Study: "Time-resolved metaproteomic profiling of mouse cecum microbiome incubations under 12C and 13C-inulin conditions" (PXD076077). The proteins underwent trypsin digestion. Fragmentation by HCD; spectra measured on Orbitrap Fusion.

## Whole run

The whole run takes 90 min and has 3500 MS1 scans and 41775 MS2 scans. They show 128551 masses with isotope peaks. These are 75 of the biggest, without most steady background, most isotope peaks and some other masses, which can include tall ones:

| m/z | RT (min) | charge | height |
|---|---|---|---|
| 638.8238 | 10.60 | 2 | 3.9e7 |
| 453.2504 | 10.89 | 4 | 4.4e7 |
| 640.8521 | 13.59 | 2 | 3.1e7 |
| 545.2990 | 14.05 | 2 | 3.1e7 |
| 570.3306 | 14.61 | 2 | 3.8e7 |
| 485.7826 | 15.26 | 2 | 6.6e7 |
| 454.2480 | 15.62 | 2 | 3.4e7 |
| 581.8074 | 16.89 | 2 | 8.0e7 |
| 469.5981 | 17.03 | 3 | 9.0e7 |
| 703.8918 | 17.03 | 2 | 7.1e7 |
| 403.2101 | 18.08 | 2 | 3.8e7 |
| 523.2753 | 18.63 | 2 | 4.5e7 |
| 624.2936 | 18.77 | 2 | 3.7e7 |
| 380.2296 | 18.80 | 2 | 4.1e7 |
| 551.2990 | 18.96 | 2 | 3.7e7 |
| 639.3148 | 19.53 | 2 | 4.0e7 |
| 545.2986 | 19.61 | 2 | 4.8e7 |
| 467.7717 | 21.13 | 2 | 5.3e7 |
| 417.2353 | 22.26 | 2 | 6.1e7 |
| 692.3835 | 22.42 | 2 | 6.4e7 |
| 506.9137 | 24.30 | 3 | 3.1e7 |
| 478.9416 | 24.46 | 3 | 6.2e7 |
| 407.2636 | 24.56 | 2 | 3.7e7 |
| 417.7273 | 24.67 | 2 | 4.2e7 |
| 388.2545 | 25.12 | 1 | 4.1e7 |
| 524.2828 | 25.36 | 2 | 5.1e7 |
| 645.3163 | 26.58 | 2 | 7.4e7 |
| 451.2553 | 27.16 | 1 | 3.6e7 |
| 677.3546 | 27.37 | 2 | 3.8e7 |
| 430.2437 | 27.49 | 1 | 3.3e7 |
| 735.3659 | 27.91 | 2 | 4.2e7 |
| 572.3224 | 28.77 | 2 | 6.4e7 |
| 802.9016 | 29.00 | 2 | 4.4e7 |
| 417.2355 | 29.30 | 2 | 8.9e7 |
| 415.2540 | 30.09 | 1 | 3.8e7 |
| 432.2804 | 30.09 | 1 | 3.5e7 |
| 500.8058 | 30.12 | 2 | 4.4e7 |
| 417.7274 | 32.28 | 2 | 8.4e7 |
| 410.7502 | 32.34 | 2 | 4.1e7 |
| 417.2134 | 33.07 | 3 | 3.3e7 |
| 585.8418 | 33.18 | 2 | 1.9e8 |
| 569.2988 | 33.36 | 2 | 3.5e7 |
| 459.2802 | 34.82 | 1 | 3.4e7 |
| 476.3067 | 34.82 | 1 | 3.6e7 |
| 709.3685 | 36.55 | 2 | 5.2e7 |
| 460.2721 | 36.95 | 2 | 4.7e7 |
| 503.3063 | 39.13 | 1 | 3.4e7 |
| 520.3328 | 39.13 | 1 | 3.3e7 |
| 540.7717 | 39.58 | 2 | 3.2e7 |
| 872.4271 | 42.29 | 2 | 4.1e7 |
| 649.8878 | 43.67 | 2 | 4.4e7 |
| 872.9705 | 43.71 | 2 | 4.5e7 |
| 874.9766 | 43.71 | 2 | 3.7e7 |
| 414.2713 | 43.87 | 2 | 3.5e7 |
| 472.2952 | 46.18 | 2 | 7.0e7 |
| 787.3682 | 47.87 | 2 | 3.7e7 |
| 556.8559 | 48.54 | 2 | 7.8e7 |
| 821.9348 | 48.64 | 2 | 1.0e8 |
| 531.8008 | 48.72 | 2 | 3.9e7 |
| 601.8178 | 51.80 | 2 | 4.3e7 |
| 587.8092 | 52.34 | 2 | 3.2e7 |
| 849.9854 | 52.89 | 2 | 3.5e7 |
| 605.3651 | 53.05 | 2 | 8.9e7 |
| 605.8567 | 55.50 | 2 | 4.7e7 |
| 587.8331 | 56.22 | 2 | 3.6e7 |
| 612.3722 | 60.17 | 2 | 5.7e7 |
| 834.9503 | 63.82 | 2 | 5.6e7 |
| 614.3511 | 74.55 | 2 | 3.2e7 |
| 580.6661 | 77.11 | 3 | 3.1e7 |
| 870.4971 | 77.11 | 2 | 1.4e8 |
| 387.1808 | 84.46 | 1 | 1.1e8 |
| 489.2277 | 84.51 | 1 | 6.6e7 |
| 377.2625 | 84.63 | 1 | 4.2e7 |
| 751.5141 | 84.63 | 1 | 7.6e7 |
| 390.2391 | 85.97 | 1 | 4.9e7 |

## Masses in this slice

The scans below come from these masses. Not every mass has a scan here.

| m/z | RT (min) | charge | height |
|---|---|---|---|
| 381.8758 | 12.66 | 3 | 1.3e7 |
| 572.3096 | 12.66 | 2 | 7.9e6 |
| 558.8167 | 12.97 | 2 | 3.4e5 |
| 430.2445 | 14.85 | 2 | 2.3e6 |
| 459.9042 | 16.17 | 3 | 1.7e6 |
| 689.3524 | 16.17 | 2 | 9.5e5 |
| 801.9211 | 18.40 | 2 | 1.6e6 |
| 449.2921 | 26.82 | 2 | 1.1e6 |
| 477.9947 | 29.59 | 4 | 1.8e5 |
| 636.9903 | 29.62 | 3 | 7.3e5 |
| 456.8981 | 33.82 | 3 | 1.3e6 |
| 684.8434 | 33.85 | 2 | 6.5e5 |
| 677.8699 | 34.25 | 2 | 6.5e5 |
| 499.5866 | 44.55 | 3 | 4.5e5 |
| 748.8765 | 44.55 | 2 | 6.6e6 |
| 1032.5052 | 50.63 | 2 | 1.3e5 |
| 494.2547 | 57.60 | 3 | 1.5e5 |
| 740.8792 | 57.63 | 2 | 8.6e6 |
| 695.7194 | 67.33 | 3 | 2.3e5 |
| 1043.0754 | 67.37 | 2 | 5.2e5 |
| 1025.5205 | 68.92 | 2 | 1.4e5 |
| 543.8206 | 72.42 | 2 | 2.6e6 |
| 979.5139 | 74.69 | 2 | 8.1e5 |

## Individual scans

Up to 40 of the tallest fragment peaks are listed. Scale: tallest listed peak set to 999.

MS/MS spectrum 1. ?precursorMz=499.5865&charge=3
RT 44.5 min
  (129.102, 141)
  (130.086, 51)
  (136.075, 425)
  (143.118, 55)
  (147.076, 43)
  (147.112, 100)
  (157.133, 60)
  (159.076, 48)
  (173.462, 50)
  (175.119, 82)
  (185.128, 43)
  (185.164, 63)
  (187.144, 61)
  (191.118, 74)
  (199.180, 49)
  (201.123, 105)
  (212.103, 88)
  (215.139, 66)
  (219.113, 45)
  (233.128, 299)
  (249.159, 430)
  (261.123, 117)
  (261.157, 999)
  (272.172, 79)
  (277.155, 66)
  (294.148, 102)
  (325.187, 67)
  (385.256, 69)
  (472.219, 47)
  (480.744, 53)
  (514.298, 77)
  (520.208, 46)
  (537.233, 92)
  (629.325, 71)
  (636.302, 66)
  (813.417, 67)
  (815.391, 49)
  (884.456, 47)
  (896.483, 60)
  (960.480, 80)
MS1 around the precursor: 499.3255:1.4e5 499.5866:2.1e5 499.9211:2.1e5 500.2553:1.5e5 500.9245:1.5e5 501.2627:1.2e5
Identified fragments:
- y1 +K, 147.112
- y2 +M(ox), 294.148
- y4 +QD, 537.233
- y5 +V, 636.302
- y8 +PNL, 960.480
- y8²⁺, 480.744
- b2 +YI, 277.155
- y1-H2O, 129.102
- y1-NH3, 130.086
- y4-NH3, 520.208
- y8-CH4SO, 896.483
- a2, 249.159
- int PNL, 325.187
- int PYPN, 472.219
- immonium Y, 136.075
Putative peptide: YIPYPNLVQDM(ox)K (99%)

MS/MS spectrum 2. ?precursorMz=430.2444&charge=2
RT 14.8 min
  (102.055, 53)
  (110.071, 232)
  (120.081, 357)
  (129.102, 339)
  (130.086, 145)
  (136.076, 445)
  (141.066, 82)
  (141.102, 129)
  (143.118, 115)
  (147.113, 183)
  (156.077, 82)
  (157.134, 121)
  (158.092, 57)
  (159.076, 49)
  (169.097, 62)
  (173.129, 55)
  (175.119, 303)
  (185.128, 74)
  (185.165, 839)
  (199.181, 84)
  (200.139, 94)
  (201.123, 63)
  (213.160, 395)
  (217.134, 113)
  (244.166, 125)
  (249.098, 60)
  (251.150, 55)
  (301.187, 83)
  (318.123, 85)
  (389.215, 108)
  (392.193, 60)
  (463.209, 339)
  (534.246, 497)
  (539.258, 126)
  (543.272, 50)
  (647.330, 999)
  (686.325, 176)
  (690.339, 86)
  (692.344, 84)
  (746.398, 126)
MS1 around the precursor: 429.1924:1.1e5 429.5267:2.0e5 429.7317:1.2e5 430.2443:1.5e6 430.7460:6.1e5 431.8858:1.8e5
Identified fragments:
- y1 +R, 175.119
- y4 +GAC(cam), 463.209
- y5 +A, 534.246
- y6 +L, 647.330
- y7 +V, 746.398
- b2 +IV, 213.160
- y1-NH3, 158.092
- y2-NH3, 318.123
- a2, 185.165
- int LA-CO, 157.134
- int LA, 185.128
Putative peptide: IVLAGAC(cam)R (99%)

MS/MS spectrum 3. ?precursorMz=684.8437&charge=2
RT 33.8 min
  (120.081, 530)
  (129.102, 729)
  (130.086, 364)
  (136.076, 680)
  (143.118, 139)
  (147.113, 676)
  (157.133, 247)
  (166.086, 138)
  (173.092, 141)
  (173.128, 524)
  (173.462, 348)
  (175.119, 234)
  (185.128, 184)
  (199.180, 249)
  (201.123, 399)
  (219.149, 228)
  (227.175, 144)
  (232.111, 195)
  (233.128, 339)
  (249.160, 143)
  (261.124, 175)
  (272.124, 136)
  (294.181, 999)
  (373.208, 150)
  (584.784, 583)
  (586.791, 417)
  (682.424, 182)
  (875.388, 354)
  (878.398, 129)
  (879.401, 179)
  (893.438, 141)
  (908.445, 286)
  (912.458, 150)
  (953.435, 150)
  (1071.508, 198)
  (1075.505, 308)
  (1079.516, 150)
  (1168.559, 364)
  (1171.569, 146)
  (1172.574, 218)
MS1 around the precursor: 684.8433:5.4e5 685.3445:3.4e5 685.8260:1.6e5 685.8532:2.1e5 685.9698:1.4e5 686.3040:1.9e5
Identified fragments:
- y1 +K, 147.113
- y2 +F, 294.181
- y7, 908.445
- y8 +Y, 1071.508
- y9 +P, 1168.559
- y9²⁺, 584.784
- b2 +LS, 201.123
- b9, 1075.505
- y1-H2O, 129.102
- y1-NH3, 130.086
- a2, 173.128
- int PY-CO, 233.128
- int PY, 261.124
- immonium F, 120.081
- immonium Y, 136.076
Putative peptide: LSPYLDRDDFK (99%)

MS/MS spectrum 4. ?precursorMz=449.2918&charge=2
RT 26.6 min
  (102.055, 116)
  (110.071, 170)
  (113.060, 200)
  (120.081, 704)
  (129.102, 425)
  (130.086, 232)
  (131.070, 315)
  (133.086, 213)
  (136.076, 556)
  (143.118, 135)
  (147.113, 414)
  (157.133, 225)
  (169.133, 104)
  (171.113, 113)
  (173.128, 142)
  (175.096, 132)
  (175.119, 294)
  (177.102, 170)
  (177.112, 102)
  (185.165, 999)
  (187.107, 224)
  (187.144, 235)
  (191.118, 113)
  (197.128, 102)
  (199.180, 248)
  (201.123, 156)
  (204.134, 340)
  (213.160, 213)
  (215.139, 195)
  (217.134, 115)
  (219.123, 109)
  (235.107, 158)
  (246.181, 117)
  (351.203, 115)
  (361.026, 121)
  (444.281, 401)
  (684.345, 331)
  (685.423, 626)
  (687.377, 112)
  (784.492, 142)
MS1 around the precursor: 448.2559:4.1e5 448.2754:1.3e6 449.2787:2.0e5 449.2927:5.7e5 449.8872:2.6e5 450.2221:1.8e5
Identified fragments:
- y1 +K, 147.113
- y2 +V, 246.181
- y4 +PT, 444.281
- y7 +GAL, 685.423
- y8 +V, 784.492
- b2 +IV, 213.160
- y1-H2O, 129.102
- y1-NH3, 130.086
- a2, 185.165
Putative peptide: IVGALPTVK (99%)

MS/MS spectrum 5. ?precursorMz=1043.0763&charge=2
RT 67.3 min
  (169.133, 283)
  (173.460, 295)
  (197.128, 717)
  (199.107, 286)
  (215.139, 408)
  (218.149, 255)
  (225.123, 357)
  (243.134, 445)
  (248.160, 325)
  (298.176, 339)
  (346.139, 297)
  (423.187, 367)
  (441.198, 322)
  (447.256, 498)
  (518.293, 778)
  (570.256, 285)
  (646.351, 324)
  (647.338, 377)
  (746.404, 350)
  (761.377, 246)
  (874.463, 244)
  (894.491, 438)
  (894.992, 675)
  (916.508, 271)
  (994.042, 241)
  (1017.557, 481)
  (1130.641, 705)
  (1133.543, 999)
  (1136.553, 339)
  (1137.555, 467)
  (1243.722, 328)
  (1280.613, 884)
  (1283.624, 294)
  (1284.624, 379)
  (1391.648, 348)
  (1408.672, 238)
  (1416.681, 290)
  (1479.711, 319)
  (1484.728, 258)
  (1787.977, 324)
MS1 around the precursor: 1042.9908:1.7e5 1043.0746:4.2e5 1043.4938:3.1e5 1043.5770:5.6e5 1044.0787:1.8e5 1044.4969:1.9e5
Identified fragments:
- y6, 647.338
- y7 +V, 746.404
- y9 +AV, 916.508
- y10 +T, 1017.557
- y11 +L, 1130.641
- y12 +I, 1243.722
- y18, 1787.977
- y18²⁺, 894.491
- b2 +VP, 197.128
- b3 +T, 298.176
- a2, 169.133
- y18²⁺ iso1, 894.992
Putative peptide: VPTPTGSTTILTAVVNKADVT (90%)

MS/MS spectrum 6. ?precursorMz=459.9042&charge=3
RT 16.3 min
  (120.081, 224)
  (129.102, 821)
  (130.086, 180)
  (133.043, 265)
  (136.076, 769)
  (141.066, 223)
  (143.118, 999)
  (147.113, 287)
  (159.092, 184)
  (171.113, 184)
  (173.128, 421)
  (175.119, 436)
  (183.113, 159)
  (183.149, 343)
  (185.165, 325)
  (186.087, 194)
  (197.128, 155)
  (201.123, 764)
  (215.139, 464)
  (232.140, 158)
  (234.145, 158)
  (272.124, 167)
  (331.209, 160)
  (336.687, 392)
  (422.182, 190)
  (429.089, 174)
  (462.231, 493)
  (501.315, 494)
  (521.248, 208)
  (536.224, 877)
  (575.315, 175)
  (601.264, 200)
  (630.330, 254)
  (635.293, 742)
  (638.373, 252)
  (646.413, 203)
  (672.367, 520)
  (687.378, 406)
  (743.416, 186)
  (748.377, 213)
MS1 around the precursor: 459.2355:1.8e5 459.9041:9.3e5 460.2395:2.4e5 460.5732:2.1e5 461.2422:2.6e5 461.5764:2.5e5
Identified fragments:
- y1 +R, 175.119
- y3 +C(cam)S, 422.182
- y4 +N, 536.224
- y5 +V, 635.293
- y6 +I, 748.377
- b6, 630.330
- b7 +I, 743.416
- int DGV, 272.124
- immonium C(cam), 133.043
Putative peptide: MKDGVVIVNC(cam)SR (90%)

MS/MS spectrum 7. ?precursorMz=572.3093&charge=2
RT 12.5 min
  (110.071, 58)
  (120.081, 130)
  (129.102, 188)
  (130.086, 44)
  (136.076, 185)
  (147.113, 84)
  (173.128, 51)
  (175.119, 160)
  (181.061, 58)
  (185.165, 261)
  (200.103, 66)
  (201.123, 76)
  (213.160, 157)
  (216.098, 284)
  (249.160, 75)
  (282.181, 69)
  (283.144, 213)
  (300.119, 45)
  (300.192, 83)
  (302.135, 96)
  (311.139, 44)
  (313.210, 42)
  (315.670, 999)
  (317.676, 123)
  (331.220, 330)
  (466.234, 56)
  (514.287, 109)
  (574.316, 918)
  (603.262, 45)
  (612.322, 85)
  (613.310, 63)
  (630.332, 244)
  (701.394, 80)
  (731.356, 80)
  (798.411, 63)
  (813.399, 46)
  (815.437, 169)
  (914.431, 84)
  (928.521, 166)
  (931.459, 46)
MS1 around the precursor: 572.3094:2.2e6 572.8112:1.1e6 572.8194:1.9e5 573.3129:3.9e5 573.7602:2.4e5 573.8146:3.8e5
Identified fragments:
- y1 +R, 175.119
- y2 +R, 331.220
- y5 +PSD, 630.332
- y5²⁺, 315.670
- y8 +SVD, 931.459
- y8²⁺, 466.234
- b2 +VL, 213.160
- b3 +S, 300.192
- b5 +VD, 514.287
- b8 +PSD, 813.399
- y2-H2O, 313.210
- y5-H2O, 612.322
- y5-NH3, 613.310
- y8-NH3, 914.431
- b3-H2O, 282.181
- a2, 185.165
- int LS-CO, 173.128
- int LS, 201.123
- int DPS, 300.119
- int SVD, 302.135
Putative peptide: VLSVDPSDRR (99%)

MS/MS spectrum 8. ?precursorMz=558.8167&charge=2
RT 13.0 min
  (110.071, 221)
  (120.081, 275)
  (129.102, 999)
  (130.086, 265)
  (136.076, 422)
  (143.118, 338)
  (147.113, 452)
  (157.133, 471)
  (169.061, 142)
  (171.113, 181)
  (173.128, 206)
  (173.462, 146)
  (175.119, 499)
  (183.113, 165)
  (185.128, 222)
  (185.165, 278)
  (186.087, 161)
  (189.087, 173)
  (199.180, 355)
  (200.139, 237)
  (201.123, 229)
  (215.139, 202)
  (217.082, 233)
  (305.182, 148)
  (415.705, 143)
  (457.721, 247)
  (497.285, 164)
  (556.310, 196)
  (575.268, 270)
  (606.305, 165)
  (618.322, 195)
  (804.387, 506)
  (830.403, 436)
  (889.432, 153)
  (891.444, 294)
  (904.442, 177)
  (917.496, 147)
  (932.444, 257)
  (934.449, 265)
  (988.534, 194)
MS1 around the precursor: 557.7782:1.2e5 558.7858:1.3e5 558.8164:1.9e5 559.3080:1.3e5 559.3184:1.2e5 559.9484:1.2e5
Identified fragments:
- y1 +K, 147.113
- y3 +SA, 305.182
- y9, 917.496
- y10 +A, 988.534
- b2 +KA, 200.139
- y1-H2O, 129.102
- y1-NH3, 130.086
- y2-NH3, 201.123
- b2-NH3, 183.113
Putative peptide: KAVDLVADSAK (90%)

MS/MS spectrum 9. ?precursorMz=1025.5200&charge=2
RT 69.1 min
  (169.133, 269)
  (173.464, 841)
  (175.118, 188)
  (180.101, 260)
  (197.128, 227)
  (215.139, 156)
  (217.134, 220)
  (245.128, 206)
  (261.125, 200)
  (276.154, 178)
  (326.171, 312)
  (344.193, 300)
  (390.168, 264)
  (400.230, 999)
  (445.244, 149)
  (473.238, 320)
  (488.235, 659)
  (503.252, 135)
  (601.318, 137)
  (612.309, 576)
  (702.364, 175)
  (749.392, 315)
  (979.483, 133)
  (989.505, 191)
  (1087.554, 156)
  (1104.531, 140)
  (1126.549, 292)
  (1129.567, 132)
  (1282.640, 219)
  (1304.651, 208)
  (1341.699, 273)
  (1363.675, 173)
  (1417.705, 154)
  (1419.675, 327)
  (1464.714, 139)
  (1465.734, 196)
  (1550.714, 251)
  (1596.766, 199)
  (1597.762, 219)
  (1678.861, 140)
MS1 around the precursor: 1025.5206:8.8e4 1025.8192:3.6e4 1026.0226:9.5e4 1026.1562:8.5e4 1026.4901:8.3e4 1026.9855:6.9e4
Identified fragments:
- y1 +R, 175.118
- y8, 979.483
- y9 +M(ox), 1126.549
- y10 +R, 1282.640
- y11 +H, 1419.675
- b4, 445.244
- b14-NH3, 1596.766
- b14-NH3 iso1, 1597.762
Putative peptide: TVIMVSHRM(ox)TGVERFDR (70%); alternatively TVIM(ox)VSHRMTGVERFDR (5%)

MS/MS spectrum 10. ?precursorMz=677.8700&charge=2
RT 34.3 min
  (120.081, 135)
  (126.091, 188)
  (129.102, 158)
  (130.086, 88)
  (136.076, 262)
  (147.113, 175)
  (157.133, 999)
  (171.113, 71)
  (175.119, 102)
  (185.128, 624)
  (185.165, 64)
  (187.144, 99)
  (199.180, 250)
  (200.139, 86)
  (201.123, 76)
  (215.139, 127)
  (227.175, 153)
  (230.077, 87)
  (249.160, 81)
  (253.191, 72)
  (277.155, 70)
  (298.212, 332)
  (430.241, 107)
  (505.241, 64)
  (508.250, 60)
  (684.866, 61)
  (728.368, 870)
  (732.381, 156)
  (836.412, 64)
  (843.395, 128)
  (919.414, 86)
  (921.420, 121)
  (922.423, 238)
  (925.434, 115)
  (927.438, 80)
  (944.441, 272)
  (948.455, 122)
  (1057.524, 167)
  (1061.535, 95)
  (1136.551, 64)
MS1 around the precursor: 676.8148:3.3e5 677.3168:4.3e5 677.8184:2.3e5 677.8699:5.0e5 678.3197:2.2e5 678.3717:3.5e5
Identified fragments:
- y1 +R, 175.119
- y4 +PTG, 430.241
- y7 +PSN, 728.368
- y8 +D, 843.395
- y9 +T, 944.441
- y10 +L, 1057.524
- b2 +AI, 185.128
- b3 +I, 298.212
- a2, 157.133
- int LT-CO, 187.144
- int II-CO, 199.180
- int LT, 215.139
- int II, 227.175
Putative peptide: AIILTDPSNPTGR (99%)

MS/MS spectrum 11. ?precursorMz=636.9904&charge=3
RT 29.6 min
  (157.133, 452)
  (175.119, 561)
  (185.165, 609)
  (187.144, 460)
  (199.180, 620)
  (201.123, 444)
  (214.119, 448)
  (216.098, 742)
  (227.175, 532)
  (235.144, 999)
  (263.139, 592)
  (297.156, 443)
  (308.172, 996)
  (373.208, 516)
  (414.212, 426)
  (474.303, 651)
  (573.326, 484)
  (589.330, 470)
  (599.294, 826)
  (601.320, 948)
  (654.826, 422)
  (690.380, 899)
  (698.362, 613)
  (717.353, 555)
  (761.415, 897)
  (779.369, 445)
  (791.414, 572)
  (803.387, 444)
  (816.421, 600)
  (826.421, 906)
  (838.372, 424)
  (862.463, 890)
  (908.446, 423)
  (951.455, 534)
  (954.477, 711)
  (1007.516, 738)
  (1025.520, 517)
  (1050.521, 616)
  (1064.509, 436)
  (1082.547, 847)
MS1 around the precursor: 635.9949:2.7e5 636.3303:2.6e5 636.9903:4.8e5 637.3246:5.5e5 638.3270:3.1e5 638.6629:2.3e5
Identified fragments:
- y1 +R, 175.119
- y4 +IVS, 474.303
- y5 +D, 589.330
- y6 +T, 690.380
- y7 +A, 761.415
- y8 +T, 862.463
- y9 +Y, 1025.520
- y10 +G, 1082.547
- y12²⁺ +PE, 654.826
- b3 +GLH, 308.172
- b6 +VGH, 601.320
- b8²⁺ +PE, 414.212
- y9-H2O, 1007.516
- a6, 573.326
Putative peptide: GLHVGHPEGYTATDIVSR (99%)

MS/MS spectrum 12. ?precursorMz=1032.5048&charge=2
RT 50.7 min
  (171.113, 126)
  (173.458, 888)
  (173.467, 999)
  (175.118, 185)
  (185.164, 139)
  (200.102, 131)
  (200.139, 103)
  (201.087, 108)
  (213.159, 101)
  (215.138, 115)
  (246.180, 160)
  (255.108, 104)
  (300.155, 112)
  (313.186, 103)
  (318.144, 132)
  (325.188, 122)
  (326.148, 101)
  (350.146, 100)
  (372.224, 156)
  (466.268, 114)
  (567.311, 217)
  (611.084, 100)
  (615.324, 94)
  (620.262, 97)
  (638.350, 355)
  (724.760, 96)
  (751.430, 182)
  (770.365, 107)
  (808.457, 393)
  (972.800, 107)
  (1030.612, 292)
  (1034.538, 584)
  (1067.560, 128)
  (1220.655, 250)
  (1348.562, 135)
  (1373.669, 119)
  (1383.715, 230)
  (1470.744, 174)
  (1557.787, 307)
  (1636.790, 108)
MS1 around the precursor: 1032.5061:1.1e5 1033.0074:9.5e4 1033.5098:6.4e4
Identified fragments:
- y2 +VK, 246.180
- y4 +GY, 466.268
- y5 +T, 567.311
- y6 +A, 638.350
- y7 +L, 751.430
- y8 +G, 808.457
- y12, 1220.655
- y13 +Y, 1383.715
- y14 +S, 1470.744
- y15 +S, 1557.787
- b3 +GAA, 200.102
- b5-H2O, 326.148
Putative peptide: GAASGYSSYGNQIGLATGYVK (99%)

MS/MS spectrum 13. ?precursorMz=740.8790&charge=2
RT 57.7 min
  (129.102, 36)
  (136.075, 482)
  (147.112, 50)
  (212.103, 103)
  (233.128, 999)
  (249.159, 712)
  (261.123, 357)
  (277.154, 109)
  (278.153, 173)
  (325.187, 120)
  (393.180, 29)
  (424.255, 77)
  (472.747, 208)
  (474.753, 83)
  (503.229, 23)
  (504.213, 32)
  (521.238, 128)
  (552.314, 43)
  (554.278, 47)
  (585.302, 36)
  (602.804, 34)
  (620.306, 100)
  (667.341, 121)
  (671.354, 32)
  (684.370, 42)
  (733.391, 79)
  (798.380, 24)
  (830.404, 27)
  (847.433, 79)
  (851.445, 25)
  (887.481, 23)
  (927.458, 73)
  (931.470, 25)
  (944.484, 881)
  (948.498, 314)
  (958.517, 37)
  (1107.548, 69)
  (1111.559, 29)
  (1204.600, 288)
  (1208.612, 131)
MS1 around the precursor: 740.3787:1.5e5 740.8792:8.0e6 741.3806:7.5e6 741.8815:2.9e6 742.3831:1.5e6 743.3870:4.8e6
Compared with scan 1, the neutral mass is about 15.99 Da lighter. Recurring here: scan 1's b2 and y1. Moved by the same mass, divided by the ion's charge: scan 1's y2 to 278.153, y4 to 521.238, y5 to 620.306, y8 to 944.484, y8²⁺ to 472.747.
Identified fragments:
- y1 +K, 147.112
- y2 +M, 278.153
- y3 +D, 393.180
- y4 +Q, 521.238
- y5 +V, 620.306
- y6 +L, 733.391
- y7 +N, 847.433
- y8 +P, 944.484
- y8²⁺, 472.747
- y9 +Y, 1107.548
- y9²⁺, 554.278
- y10 +P, 1204.600
- y10²⁺, 602.804
- b2 +YI, 277.154
- y1-H2O, 129.102
- y2-NH3, 261.123
- y4-H2O, 503.229
- y4-NH3, 504.213
- y7-NH3, 830.404
- y8-NH3, 927.458
- a2, 249.159
- int PN, 212.103
- int PNL, 325.187
- int PNLV, 424.255
- int PNLVQ, 552.314
- int PYPNL, 585.302
- int PNLVQD, 667.341
- int PYPNLV, 684.370
- immonium Y, 136.075
Putative peptide: YIPYPNLVQDMK (99%)

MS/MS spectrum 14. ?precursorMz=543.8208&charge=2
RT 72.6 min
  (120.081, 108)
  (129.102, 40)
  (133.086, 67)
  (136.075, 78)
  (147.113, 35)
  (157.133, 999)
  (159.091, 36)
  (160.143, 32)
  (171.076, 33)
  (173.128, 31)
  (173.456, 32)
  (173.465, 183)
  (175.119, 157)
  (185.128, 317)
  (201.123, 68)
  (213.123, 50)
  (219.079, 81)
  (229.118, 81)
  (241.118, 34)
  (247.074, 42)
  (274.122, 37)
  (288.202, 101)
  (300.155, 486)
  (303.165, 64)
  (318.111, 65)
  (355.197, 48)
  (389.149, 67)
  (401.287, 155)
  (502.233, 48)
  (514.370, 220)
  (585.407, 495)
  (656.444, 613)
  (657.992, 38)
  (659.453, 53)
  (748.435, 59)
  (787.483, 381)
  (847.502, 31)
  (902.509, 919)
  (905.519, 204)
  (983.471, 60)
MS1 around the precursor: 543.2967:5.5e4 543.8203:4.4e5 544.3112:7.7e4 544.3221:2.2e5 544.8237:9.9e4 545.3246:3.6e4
Identified fragments:
- y1 +R, 175.119
- y2 +L, 288.202
- y3 +L, 401.287
- y4 +L, 514.370
- y5 +A, 585.407
- y6 +A, 656.444
- y7 +M, 787.483
- y8 +D, 902.509
- b2 +AL, 185.128
- b3 +D, 300.155
- b5 +MA, 502.233
- a2, 157.133
- int LD-CO, 201.123
- int DM-CO, 219.079
- int LD, 229.118
- int DM, 247.074
- int MAA, 274.122
- int DMA, 318.111
- int DMAA, 389.149
Putative peptide: ALDMAALLLR (99%)

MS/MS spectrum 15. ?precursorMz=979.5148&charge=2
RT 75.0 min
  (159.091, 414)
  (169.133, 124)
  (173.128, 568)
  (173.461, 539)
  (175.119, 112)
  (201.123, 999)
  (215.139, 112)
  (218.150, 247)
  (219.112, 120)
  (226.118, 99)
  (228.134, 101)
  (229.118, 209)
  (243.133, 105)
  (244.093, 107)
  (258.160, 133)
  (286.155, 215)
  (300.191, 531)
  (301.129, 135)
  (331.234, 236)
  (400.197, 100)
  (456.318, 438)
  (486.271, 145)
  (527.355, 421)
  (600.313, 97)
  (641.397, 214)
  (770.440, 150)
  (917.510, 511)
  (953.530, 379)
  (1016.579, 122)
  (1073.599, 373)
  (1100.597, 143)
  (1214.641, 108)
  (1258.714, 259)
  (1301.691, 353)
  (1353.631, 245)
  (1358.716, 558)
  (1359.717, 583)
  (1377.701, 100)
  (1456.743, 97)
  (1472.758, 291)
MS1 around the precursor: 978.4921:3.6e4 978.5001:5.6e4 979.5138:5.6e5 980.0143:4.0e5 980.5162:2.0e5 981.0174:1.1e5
Identified fragments:
- y2 +AK, 218.150
- y3 +L, 331.234
- y5 +PV, 527.355
- y6 +N, 641.397
- y7 +E, 770.440
- y8 +F, 917.510
- y9 +V, 1016.579
- y10 +G, 1073.599
- y12 +PM, 1301.691
- y13 +G, 1358.716
- y14 +N, 1472.758
- b2 +TV, 201.123
- b3 +V, 300.191
- b4 +W, 486.271
- b5 +N, 600.313
- a2, 173.128
- int EN, 244.093
- int VW-CO, 258.160
- int VW, 286.155
- int WN, 301.129
- int VWN, 400.197
- immonium W, 159.091
- y13 iso1, 1359.717
Putative peptide: TVVWNGPMGVFENPVLAK (99%)

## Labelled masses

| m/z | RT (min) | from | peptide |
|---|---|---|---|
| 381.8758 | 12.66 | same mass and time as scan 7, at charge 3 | VLSVDPSDRR |
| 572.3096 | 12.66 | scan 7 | VLSVDPSDRR |
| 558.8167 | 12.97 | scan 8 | KAVDLVADSAK |
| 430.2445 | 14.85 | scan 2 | IVLAGAC(cam)R |
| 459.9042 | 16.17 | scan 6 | MKDGVVIVNC(cam)SR |
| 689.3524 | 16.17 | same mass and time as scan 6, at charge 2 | MKDGVVIVNC(cam)SR |
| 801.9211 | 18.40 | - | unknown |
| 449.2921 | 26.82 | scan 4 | IVGALPTVK |
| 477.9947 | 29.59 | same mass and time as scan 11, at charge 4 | GLHVGHPEGYTATDIVSR |
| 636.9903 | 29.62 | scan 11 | GLHVGHPEGYTATDIVSR |
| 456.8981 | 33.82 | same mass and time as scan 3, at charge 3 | LSPYLDRDDFK |
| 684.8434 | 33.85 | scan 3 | LSPYLDRDDFK |
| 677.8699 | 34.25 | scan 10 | AIILTDPSNPTGR |
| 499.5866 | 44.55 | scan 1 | YIPYPNLVQDM(ox)K |
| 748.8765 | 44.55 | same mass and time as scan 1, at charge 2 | YIPYPNLVQDM(ox)K |
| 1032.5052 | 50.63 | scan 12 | GAASGYSSYGNQIGLATGYVK |
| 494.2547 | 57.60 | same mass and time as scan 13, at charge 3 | YIPYPNLVQDMK |
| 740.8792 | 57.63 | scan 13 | YIPYPNLVQDMK |
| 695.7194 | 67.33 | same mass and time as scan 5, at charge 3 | VPTPTGSTTILTAVVNKADVT |
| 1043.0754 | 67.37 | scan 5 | VPTPTGSTTILTAVVNKADVT |
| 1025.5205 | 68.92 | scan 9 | TVIMVSHRM(ox)TGVERFDR (uncertain) |
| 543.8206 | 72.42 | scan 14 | ALDMAALLLR |
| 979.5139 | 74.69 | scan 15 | TVVWNGPMGVFENPVLAK |